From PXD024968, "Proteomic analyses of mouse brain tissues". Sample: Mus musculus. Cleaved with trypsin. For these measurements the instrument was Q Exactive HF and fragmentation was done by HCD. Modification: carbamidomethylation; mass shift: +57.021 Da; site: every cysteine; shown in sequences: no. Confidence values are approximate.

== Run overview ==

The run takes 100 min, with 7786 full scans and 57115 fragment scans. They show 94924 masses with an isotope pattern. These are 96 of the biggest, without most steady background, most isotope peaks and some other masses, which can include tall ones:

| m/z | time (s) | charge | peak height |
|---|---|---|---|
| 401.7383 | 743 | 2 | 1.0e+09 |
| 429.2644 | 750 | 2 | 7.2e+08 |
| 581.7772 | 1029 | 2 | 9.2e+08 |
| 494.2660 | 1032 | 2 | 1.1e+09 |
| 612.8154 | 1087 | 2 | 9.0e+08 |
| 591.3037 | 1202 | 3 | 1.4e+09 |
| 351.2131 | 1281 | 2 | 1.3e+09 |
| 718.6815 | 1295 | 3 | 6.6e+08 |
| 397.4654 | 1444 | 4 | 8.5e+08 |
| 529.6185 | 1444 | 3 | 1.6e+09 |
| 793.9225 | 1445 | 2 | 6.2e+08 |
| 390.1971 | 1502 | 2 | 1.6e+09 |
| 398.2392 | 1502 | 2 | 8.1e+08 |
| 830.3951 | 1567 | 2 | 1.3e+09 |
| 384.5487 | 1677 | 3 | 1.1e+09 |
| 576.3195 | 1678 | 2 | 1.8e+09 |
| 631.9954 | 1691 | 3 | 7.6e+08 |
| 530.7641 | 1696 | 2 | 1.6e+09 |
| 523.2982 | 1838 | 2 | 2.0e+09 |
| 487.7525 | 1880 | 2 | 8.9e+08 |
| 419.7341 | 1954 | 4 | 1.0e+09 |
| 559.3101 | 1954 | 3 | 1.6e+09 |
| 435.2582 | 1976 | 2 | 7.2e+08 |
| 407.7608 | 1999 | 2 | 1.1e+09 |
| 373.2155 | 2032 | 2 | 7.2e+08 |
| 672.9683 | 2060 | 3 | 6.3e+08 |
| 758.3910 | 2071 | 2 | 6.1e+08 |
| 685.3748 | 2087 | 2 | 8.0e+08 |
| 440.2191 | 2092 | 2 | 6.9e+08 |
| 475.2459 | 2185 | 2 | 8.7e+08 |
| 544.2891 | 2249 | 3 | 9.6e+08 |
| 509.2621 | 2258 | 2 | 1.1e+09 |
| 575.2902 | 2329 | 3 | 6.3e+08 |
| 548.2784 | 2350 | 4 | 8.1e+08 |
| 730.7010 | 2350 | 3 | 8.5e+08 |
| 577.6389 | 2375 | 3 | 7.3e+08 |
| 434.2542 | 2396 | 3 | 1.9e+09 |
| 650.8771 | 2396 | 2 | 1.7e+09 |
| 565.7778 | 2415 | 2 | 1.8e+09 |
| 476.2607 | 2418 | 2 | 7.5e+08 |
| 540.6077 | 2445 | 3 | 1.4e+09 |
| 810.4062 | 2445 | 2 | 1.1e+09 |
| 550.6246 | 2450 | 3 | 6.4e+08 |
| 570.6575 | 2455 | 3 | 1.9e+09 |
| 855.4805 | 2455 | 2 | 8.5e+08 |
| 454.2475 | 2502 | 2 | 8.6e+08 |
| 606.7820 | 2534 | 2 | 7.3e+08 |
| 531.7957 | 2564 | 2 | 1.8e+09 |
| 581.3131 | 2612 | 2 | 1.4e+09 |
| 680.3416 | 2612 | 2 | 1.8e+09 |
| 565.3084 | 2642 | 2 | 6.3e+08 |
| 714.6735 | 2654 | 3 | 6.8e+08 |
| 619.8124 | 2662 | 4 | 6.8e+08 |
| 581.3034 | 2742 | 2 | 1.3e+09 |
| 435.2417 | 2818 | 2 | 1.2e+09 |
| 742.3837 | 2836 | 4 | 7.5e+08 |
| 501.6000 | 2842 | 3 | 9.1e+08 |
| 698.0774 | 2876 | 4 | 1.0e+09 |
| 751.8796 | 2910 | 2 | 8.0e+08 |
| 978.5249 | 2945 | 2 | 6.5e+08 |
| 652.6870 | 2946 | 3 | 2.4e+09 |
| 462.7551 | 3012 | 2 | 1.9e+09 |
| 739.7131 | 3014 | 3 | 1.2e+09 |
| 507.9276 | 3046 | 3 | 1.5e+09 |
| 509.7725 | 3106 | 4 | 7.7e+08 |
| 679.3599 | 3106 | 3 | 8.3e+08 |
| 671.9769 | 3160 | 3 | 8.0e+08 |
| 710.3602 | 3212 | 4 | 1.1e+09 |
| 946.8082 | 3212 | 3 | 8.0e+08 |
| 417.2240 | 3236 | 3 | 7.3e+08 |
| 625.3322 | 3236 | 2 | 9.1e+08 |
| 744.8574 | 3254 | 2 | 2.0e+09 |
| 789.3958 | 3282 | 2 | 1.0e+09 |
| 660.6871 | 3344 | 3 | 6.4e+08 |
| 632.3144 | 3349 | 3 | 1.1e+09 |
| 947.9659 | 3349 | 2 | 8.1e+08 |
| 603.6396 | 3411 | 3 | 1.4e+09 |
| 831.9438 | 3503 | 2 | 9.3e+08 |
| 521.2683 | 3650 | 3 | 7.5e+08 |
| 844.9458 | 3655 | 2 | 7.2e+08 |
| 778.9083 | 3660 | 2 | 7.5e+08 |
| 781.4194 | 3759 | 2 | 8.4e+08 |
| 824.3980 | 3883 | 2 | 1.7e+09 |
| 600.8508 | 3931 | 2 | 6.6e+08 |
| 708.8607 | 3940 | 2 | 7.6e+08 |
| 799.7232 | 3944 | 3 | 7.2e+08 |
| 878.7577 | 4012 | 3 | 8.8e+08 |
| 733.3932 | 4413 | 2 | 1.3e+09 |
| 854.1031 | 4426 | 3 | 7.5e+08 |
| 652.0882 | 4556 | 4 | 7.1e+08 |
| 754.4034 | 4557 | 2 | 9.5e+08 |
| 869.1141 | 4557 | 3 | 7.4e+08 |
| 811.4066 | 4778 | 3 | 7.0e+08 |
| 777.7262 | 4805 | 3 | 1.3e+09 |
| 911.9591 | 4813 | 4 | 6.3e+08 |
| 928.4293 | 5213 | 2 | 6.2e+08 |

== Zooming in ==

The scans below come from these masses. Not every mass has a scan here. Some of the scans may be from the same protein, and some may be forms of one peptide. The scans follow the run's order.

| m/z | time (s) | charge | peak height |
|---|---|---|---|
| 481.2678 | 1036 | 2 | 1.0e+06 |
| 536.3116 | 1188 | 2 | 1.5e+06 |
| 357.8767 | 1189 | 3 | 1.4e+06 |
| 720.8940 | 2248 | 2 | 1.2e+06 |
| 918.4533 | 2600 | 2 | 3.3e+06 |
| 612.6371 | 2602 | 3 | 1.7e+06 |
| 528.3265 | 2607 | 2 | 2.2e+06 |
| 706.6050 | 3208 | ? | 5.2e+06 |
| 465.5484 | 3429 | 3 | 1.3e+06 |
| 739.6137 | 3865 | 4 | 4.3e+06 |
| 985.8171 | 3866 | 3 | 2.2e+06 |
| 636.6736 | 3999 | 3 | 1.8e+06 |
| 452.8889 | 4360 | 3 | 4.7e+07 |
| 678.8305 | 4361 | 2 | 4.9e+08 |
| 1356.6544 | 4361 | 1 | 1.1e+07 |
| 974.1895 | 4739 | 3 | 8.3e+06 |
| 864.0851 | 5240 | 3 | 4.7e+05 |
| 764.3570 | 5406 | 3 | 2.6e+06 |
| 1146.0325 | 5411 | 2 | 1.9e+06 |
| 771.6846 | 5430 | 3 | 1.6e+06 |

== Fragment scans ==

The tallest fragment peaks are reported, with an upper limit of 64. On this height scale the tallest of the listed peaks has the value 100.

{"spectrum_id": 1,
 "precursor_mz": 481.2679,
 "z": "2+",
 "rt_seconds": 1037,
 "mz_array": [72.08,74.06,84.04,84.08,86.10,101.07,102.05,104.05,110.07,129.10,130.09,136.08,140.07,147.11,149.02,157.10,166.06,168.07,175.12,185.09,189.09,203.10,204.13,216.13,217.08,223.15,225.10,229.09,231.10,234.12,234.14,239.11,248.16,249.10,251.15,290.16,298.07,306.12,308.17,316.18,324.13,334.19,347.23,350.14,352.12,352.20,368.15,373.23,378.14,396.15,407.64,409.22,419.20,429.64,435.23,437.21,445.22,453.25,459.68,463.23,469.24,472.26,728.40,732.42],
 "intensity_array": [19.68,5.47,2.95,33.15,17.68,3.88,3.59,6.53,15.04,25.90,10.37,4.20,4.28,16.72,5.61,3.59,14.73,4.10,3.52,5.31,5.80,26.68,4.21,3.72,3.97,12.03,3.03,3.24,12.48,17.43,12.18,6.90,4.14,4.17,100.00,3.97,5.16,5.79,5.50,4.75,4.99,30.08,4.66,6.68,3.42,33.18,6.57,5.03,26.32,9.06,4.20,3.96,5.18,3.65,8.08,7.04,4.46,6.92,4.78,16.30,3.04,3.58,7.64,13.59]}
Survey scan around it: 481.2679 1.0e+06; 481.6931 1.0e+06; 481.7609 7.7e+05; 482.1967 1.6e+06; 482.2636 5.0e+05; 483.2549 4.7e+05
Leading candidate: SELRLESK
P(correct): 90%
Protein: Delta-sarcoglycan (Sgcd, P82347)
Fragment assignments: 147.11 (y1+), 234.14 (y2+), 373.23 (y6++), 217.08 (b2+), 728.40 (b6+), 129.10 (y1-H2O+), 130.09 (y1-NH3+), 216.13 (y2-H2O+), 469.24 (b4-NH3+), 189.09 (a2+), 472.26 (prec-H2O++), 84.04 (immonium E-H2O), 84.08 (immonium K-NH3), 86.10 (immonium L/I), 102.05 (immonium E)

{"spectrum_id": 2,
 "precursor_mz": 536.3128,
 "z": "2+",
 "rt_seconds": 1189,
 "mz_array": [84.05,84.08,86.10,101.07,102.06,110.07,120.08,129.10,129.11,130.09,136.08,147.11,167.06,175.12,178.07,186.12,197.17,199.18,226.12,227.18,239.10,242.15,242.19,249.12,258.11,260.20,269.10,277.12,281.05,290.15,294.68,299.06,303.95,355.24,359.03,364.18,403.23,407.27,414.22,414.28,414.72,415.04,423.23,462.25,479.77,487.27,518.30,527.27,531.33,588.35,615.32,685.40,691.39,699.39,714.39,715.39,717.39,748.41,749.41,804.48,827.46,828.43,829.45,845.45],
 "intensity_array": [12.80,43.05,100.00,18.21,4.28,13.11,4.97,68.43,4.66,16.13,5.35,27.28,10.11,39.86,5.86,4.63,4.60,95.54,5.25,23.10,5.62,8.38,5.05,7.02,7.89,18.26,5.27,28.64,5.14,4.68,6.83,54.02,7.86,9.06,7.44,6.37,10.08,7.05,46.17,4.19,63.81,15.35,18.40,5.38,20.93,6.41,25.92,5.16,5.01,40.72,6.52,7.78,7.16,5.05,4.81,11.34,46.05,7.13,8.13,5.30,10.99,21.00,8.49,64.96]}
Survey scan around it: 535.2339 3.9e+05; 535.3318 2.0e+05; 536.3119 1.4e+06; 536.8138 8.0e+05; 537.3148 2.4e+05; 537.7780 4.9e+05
Leading candidate: LIQEGKLDR
P(correct): 99%
Protein: NADH dehydrogenase [ubiquinone] 1 beta subcomplex subunit 4 (Ndufb4, Q9CQC7)
Fragment assignments: 175.12 (y1+), 290.15 (y2+), 403.23 (y3+), 531.33 (y4+), 588.35 (y5+), 294.68 (y5++), 717.39 (y6+), 845.45 (y7+), 423.23 (y7++), 479.77 (y8++), 227.18 (b2+), 355.24 (b3+), 699.39 (y6-H2O+), 828.43 (y7-NH3+), 414.22 (y7-H2O++), 414.72 (y7-NH3++), 199.18 (a2+), 186.12 (int(GK)), 242.15 (int(IQ)), 242.19 (int(KL)), 258.11 (int(QE)), 84.05 (immonium E-H2O), 84.08 (immonium K-NH3), 86.10 (immonium L/I), 101.07 (immonium Q), 102.06 (immonium E), 129.11 (immonium R)

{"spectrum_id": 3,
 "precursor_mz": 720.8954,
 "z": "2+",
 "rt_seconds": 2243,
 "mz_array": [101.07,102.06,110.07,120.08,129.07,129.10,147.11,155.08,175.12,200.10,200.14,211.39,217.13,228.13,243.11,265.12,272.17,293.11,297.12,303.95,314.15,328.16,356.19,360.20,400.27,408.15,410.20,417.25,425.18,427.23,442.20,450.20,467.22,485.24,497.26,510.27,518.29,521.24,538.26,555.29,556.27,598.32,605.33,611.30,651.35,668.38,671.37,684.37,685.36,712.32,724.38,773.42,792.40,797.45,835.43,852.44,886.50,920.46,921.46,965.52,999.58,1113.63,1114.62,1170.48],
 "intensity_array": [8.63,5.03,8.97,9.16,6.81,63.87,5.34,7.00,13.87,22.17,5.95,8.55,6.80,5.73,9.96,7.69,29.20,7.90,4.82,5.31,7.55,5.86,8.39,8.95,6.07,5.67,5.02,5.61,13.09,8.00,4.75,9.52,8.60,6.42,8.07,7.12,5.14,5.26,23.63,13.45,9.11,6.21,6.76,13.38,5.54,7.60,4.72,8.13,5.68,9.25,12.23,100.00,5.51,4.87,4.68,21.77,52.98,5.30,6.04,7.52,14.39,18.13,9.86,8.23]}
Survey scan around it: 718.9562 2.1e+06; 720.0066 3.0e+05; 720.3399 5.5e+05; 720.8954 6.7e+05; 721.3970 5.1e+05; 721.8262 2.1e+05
Leading candidate: GAAQNIIPASTGAAKA
P(correct): 99%
Protein: Glyceraldehyde-3-phosphate dehydrogenase (Gapdh, P16858)
Fragment assignments: 417.25 (y5+), 518.29 (y6+), 605.33 (y7+), 773.42 (y9+), 886.50 (y10+), 999.58 (y11+), 1113.63 (y12+), 129.07 (b2+), 200.10 (b3+), 328.16 (b4+), 442.20 (b5+), 555.29 (b6+), 668.38 (b7+), 425.18 (b5-NH3+), 538.26 (b6-NH3+), 651.35 (b7-NH3+), 101.07 (a2+), 228.13 (int(NI)), 243.11 (int(QN)), 314.15 (int(AQN)), 356.19 (int(QNI)), 427.23 (int(AQNI)), 485.24 (int(PASTGA))

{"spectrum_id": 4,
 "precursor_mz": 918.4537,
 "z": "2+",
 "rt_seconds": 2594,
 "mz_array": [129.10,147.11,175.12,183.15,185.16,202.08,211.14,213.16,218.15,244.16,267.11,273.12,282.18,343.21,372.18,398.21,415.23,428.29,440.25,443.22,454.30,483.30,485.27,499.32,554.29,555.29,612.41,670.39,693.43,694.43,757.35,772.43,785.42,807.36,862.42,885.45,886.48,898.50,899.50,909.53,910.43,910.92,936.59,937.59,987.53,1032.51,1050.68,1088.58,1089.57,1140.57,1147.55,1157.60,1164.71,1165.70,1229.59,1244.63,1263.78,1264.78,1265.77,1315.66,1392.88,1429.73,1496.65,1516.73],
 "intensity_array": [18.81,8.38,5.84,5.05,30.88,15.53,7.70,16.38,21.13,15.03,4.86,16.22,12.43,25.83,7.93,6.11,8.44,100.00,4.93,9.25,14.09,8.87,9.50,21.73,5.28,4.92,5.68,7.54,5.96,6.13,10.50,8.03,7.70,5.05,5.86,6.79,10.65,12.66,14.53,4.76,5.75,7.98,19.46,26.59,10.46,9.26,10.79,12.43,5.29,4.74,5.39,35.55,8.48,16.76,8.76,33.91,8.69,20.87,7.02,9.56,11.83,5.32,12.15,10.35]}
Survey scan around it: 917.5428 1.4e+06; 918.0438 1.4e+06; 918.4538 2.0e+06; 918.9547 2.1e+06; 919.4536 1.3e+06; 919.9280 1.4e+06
Leading candidate: IVSNASCTTNCLSPLAK
P(correct): 90%
Protein: a variant or close relative of Glyceraldehyde-3-phosphate dehydrogenase (Gapdh, P16858)
Fragment assignments: 147.11 (y1+), 218.15 (y2+), 428.29 (y4+), 213.16 (b2+), 485.27 (b5+), 129.10 (y1-H2O+), 885.45 (y8-NH3+), 443.22 (y8-NH3++), 282.18 (b3-H2O+), 554.29 (b6-H2O+), 185.16 (a2+), 273.12 (int(SNA)), 372.18 (int(VSNA))
Apparently also in the isolation window: AGSNLKVDIPISGKPLPK (2+), giving 244.16 (y2+), 454.30 (y4+), 670.39 (b7+), 785.42 (b8+), 898.50 (b9+), 936.59 (y9+)

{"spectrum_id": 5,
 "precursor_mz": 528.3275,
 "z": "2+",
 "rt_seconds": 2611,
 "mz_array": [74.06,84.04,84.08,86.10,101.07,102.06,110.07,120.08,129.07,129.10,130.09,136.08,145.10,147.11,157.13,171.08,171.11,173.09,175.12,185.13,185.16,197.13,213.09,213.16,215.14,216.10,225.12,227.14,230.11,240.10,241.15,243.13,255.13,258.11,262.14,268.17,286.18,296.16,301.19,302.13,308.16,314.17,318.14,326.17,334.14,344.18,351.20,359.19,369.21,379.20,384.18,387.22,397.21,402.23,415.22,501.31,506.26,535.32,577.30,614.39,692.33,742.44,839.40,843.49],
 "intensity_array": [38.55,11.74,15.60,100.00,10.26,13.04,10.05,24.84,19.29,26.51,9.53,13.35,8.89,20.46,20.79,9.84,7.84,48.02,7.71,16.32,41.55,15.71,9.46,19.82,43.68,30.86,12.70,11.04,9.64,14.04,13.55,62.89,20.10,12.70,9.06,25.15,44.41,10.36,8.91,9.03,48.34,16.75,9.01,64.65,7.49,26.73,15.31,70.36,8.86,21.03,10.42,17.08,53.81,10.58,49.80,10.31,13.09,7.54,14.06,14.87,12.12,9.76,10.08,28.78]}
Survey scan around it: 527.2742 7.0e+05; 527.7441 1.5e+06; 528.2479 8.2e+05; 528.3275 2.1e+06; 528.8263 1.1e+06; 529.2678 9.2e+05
Leading candidate: VLTQLVTGPK
P(correct): 99%
Protein: Delta-sarcoglycan (Sgcd, P82347)
Fragment assignments: 147.11 (y1+), 301.19 (y3+), 402.23 (y4+), 501.31 (y5+), 614.39 (y6+), 742.44 (y7+), 843.49 (y8+), 213.16 (b2+), 129.10 (y1-H2O+), 130.09 (y1-NH3+), 227.14 (y2-NH3+), 185.16 (a2+), 74.06 (immonium T), 84.04 (immonium Q-NH3), 84.08 (immonium K-NH3), 86.10 (immonium L/I), 101.07 (immonium Q)
Apparently also in the isolation window: TNFDAFPDK (2+), giving 216.10 (b2+), 262.14 (y2+), 359.19 (y3+), 506.26 (y4+), 577.30 (y5+), 692.33 (y6+), 839.40 (y7+)

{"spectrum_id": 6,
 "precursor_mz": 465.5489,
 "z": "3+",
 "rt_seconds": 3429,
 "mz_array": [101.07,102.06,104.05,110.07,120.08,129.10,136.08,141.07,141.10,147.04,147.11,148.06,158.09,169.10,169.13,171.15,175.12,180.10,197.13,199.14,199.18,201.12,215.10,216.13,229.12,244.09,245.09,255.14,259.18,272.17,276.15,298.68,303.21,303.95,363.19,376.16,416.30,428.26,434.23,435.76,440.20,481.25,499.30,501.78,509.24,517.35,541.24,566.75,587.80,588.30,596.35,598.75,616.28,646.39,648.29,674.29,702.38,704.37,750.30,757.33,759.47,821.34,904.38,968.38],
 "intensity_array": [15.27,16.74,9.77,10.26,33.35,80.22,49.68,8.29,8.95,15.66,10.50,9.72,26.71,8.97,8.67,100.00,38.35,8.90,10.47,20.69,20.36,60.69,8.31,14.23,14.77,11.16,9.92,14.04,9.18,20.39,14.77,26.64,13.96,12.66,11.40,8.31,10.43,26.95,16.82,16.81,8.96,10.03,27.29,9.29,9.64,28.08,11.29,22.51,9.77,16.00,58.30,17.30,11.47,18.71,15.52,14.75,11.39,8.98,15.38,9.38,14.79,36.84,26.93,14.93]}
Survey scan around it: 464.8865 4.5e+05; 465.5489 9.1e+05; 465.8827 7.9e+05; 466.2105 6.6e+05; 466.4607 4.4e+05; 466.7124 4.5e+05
Leading candidate: none found

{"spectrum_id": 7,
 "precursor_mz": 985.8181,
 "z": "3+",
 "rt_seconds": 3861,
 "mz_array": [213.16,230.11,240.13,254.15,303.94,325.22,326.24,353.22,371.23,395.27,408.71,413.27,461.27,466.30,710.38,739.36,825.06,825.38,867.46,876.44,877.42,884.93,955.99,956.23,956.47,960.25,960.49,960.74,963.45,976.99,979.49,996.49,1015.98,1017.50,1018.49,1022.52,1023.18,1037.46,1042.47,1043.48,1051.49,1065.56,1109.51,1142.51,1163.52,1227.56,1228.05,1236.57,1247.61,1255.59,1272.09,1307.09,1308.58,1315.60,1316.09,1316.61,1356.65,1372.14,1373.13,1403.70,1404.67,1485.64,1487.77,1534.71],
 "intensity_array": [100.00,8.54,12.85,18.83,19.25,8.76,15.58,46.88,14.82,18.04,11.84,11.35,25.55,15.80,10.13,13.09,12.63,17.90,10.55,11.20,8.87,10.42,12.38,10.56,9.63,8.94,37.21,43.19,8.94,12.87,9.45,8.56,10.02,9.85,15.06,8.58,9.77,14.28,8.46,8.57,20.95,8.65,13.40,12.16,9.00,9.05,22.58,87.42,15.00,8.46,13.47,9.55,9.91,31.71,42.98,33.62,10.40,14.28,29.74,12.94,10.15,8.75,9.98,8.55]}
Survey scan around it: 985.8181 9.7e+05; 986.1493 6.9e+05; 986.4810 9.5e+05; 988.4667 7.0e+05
Leading candidate: VIISAPSADAPMFVMGVNHEKYDNSLK + a sodium ion in place of a proton (+21.982 Da) (site open)
P(correct): 90%
Protein: Glyceraldehyde-3-phosphate dehydrogenase (Gapdh, P16858)
Fragment assignments: 461.27 (y4+), 739.36 (y6+), 867.46 (y7+), 996.49 (y8+), 1247.61 (y10+), 1403.70 (y12+), 1534.71 (y13+), 956.47 (y16++), 1236.57 (y22++), 1272.09 (y23++), 1315.60 (y24++), 1372.14 (y25++), 213.16 (b2+), 326.24 (b3+), 413.27 (b4+), 876.44 (b9+), 979.49 (y8-NH3+), 1227.56 (y22-H2O++), 1228.05 (y22-NH3++), 1307.09 (y24-NH3++), 395.27 (b4-H2O+), 466.30 (b5-H2O+)

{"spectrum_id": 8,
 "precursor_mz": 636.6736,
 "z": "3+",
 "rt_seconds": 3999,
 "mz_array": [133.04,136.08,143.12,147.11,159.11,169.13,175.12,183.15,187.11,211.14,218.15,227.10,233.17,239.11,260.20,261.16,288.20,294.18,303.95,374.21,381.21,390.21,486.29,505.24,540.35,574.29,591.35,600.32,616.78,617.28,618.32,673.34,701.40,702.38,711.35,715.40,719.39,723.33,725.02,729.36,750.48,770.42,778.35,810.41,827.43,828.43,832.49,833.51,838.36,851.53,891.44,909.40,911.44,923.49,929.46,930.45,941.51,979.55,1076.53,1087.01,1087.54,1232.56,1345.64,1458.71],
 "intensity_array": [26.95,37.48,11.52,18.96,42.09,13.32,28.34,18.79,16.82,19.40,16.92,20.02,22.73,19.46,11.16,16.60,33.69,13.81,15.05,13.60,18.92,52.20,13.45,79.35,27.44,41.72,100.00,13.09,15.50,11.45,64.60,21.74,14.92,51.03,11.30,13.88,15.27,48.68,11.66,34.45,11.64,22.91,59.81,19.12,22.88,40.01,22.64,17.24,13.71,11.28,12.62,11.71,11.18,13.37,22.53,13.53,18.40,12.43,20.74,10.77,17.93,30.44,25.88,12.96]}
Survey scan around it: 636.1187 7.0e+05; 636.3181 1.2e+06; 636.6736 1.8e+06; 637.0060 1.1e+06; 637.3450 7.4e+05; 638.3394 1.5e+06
Leading candidate: GLKLEGDSEFLQPLYAK
P(correct): 90%
Protein: Delta-sarcoglycan (Sgcd, P82347)
Fragment assignments: 147.11 (y1+), 218.15 (y2+), 381.21 (y3+), 591.35 (y5+), 832.49 (y7+), 929.46 (b9+), 1076.53 (b10+), 702.38 (y6-NH3+), 911.44 (b9-H2O+), 143.12 (a2+), 374.21 (int(PLY)), 136.08 (immonium Y)
Apparently also in the isolation window: KQGLLPLTFADPSDYNK (3+), giving 261.16 (y2+), 540.35 (b5+), 723.33 (y6+), 750.48 (b7+), 838.36 (y7+), 851.53 (b8+), 909.40 (y8+)

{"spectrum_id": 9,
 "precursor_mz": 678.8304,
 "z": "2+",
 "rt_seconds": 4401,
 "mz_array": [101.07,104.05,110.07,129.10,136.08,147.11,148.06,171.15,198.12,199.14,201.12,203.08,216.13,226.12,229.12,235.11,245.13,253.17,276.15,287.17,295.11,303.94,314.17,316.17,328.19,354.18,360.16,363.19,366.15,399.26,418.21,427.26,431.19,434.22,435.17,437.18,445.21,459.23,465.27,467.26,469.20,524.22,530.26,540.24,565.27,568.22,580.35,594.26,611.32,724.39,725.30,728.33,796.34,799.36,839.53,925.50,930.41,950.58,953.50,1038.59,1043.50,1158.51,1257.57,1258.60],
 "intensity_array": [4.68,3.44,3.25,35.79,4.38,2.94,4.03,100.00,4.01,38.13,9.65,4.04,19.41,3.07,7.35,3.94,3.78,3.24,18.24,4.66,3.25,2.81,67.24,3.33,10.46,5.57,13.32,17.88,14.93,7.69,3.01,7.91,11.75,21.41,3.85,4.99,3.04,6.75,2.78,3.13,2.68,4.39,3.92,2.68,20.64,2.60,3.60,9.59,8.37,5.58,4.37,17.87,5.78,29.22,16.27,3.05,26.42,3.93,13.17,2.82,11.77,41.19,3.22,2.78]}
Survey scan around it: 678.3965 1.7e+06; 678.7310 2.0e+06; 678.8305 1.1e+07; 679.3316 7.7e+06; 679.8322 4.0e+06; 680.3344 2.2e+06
Leading candidate: VVDLMAYMASKE
P(correct): 99%
Protein: Glyceraldehyde-3-phosphate dehydrogenase (Gapdh, P16858)
Fragment assignments: 148.06 (y1+), 276.15 (y2+), 363.19 (y3+), 434.22 (y4+), 565.27 (y5+), 728.33 (y6+), 799.36 (y7+), 930.41 (y8+), 1043.50 (y9+), 1158.51 (y10+), 199.14 (b2+), 314.17 (b3+), 427.26 (b4+), 611.32 (b6-H2O+), 171.15 (a2+), 198.12 (int(SK-H2O)), 201.12 (int(DL-CO)), 203.08 (int(MA)), 216.13 (int(SK)), 229.12 (int(DL)), 235.11 (int(AY)), 245.13 (int(LM)), 287.17 (int(ASK)), 295.11 (int(YM)), 316.17 (int(LMA)), 328.19 (int(VDL)), 360.16 (int(DLM)), 366.15 (int(MAY)), 418.21 (int(MASK)), 431.19 (int(DLMA)), 437.18 (int(AYMA)), 459.23 (int(VDLM)), 104.05 (immonium M), 136.08 (immonium Y)

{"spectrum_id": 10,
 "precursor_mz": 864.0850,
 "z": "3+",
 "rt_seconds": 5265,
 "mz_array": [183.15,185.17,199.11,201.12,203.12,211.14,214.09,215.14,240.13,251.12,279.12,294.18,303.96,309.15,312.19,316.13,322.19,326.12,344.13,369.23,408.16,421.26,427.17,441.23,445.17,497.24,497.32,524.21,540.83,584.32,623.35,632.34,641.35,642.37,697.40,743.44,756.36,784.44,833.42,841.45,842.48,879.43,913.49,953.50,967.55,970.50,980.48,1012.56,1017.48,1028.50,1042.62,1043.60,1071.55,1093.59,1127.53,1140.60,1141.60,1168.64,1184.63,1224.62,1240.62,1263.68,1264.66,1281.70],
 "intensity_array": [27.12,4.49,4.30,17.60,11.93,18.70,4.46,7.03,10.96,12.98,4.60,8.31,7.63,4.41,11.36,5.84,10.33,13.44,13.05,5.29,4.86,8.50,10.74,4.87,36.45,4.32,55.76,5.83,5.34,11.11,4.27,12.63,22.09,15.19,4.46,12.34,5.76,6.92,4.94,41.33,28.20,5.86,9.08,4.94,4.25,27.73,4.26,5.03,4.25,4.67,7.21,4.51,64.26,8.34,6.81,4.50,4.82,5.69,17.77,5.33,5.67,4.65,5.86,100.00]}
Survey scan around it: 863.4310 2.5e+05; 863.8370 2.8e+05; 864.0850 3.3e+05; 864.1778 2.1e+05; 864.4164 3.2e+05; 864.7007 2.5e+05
Leading candidate: FMEYEM[Oxidation]DLTFVGVVGMLDPPRK
P(correct): 45%
Alternatives: SLVMEAPKGVEIN[Deamidated]AEAGNMEAICR, probability 5%
Protein: Sarcoplasmic/endoplasmic reticulum calcium ATPase 1 (Atp2a1, Q8R429), if the peptide is right
Fragment assignments for the leading candidate: 497.32 (y4+), 913.49 (y8+), 1012.56 (y9+), 1168.64 (y11+), 279.12 (b2+), 408.16 (b3+), 251.12 (a2+)

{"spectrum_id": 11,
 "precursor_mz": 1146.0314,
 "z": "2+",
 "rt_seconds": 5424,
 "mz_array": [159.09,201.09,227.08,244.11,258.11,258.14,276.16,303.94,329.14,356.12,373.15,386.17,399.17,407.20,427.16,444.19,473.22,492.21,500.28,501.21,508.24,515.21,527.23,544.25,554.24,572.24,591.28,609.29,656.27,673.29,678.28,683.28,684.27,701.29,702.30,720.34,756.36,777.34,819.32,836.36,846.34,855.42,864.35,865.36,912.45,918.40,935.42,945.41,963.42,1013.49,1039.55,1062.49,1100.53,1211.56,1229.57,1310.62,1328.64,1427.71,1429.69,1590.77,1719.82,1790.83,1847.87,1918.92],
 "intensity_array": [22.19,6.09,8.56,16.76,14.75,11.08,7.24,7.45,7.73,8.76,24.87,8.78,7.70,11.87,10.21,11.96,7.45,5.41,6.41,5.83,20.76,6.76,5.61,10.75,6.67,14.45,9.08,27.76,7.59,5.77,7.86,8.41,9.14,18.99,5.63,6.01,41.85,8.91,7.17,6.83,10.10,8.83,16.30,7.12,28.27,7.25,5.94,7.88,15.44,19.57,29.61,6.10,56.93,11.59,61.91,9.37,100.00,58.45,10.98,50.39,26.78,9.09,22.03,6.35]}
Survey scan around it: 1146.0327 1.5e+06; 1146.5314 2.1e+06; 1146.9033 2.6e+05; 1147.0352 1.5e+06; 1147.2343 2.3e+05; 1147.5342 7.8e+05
Leading candidate: WGEAGAEYVVESTGVFTTMEK
P(correct): 99%
Protein: Glyceraldehyde-3-phosphate dehydrogenase (Gapdh, P16858)
Fragment assignments: 276.16 (y2+), 407.20 (y3+), 508.24 (y4+), 609.29 (y5+), 756.36 (y6+), 855.42 (y7+), 912.45 (y8+), 1013.49 (y9+), 1100.53 (y10+), 1229.57 (y11+), 1328.64 (y12+), 1427.71 (y13+), 1590.77 (y14+), 1719.82 (y15+), 1790.83 (y16+), 1847.87 (y17+), 1918.92 (y18+), 244.11 (b2+), 373.15 (b3+), 444.19 (b4+), 501.21 (b5+), 572.24 (b6+), 701.29 (b7+), 864.35 (b8+), 963.42 (b9+), 1062.49 (b10+), 258.14 (y2-H2O+), 591.28 (y5-H2O+), 1211.56 (y11-H2O+), 1310.62 (y12-H2O+), 554.24 (b6-H2O+), 683.28 (b7-H2O+), 846.34 (b8-H2O+), 945.41 (b9-H2O+), 473.22 (a5+), 544.25 (a6+), 836.36 (a8+), 935.42 (a9+), 201.09 (int(EA)), 258.11 (int(GEA)), 329.14 (int(EAGA)), 159.09 (immonium W)

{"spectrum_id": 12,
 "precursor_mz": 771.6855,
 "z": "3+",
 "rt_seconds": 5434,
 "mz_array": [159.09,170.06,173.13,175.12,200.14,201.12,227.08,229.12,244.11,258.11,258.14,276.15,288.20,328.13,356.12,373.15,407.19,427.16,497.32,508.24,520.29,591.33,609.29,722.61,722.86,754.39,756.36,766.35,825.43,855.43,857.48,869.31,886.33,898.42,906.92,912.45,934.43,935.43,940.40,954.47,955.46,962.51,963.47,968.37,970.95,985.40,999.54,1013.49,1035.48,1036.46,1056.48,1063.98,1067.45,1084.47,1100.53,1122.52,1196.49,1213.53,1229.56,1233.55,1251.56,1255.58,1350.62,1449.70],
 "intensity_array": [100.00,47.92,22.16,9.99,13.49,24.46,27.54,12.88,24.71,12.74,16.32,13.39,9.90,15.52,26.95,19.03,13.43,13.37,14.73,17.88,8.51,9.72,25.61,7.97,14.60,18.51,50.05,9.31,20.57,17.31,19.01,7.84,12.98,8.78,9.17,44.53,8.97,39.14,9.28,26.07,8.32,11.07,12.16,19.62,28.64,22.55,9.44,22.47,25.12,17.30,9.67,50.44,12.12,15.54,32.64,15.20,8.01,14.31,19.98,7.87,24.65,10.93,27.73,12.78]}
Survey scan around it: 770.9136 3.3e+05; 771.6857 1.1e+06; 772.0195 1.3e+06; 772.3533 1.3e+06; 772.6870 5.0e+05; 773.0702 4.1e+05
Relative to scan 11, this peptide measures about 21.99 Da heavier. Recurring here: scan 11's y3+, y4+, y5+, y6+, y7+, y8+, y9+ and y10+. Shifted by that mass: scan 11's y11+ to 1251.56, y12+ to 1350.62, y13+ to 1449.70.
Leading candidate: WGEAGAEYVVESTGVFTTMEK plus a sodium ion in place of a proton (+21.982 Da), site not determined
P(correct): 90%
Protein: Glyceraldehyde-3-phosphate dehydrogenase (Gapdh, P16858)
Fragment assignments: 276.15 (y2+), 407.19 (y3+), 508.24 (y4+), 609.29 (y5+), 756.36 (y6+), 855.43 (y7+), 912.45 (y8+), 1013.49 (y9+), 1100.53 (y10+), 1251.56 (y11+), 1350.62 (y12+), 1449.70 (y13+), 906.92 (y16++), 935.43 (y17++), 970.95 (y18++), 1035.48 (y19++), 1063.98 (y20++), 244.11 (b2+), 373.15 (b3+), 258.14 (y2-H2O+), 1233.55 (y11-H2O+), 258.11 (int(GEA)), 159.09 (immonium W)

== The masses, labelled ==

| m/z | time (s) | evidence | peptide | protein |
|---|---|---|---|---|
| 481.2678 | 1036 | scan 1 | SELRLESK | Sgcd |
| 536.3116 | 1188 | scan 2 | LIQEGKLDR | Ndufb4 |
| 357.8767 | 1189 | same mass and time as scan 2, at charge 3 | LIQEGKLDR | Ndufb4 |
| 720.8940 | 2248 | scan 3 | GAAQNIIPASTGAAKA | Gapdh |
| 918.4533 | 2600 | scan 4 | IVSNASCTTNCLSPLAK | a variant or close relative of Gapdh |
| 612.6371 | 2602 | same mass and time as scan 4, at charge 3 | IVSNASCTTNCLSPLAK | a variant or close relative of Gapdh |
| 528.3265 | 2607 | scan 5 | VLTQLVTGPK | Sgcd |
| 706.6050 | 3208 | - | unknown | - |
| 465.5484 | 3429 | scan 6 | unknown | - |
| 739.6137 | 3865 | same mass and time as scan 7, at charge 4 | VIISAPSADAPMFVMGVNHEKYDNSLK plus a sodium ion in place of a proton (+21.982 Da), site not determined | Gapdh |
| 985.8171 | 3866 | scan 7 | VIISAPSADAPMFVMGVNHEKYDNSLK, carrying a sodium ion in place of a proton (+21.982 Da) at an undetermined site | Gapdh |
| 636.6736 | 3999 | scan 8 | GLKLEGDSEFLQPLYAK | Sgcd |
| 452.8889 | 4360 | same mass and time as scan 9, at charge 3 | VVDLMAYMASKE | Gapdh |
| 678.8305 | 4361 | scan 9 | VVDLMAYMASKE | Gapdh |
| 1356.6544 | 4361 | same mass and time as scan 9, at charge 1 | VVDLMAYMASKE | Gapdh |
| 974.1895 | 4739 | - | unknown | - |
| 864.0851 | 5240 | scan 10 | FMEYEM[Oxidation]DLTFVGVVGMLDPPRK (only a guess) | Atp2a1, if the peptide is right |
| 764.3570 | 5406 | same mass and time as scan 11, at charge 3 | WGEAGAEYVVESTGVFTTMEK | Gapdh |
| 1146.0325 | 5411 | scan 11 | WGEAGAEYVVESTGVFTTMEK | Gapdh |
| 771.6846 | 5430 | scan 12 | WGEAGAEYVVESTGVFTTMEK + a sodium ion in place of a proton (+21.982 Da) (site open) | Gapdh |

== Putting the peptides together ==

- Scans 1, 5 and 8: 3 peptides of Delta-sarcoglycan (Sgcd, P82347). These scans cover residues 75-91, 120-129 and 222-229 of its 289 residues.
- Scans 3, 4, 7, 9, 11 and 12: 5 peptides of Glyceraldehyde-3-phosphate dehydrogenase (Gapdh, P16858) or of its close relatives.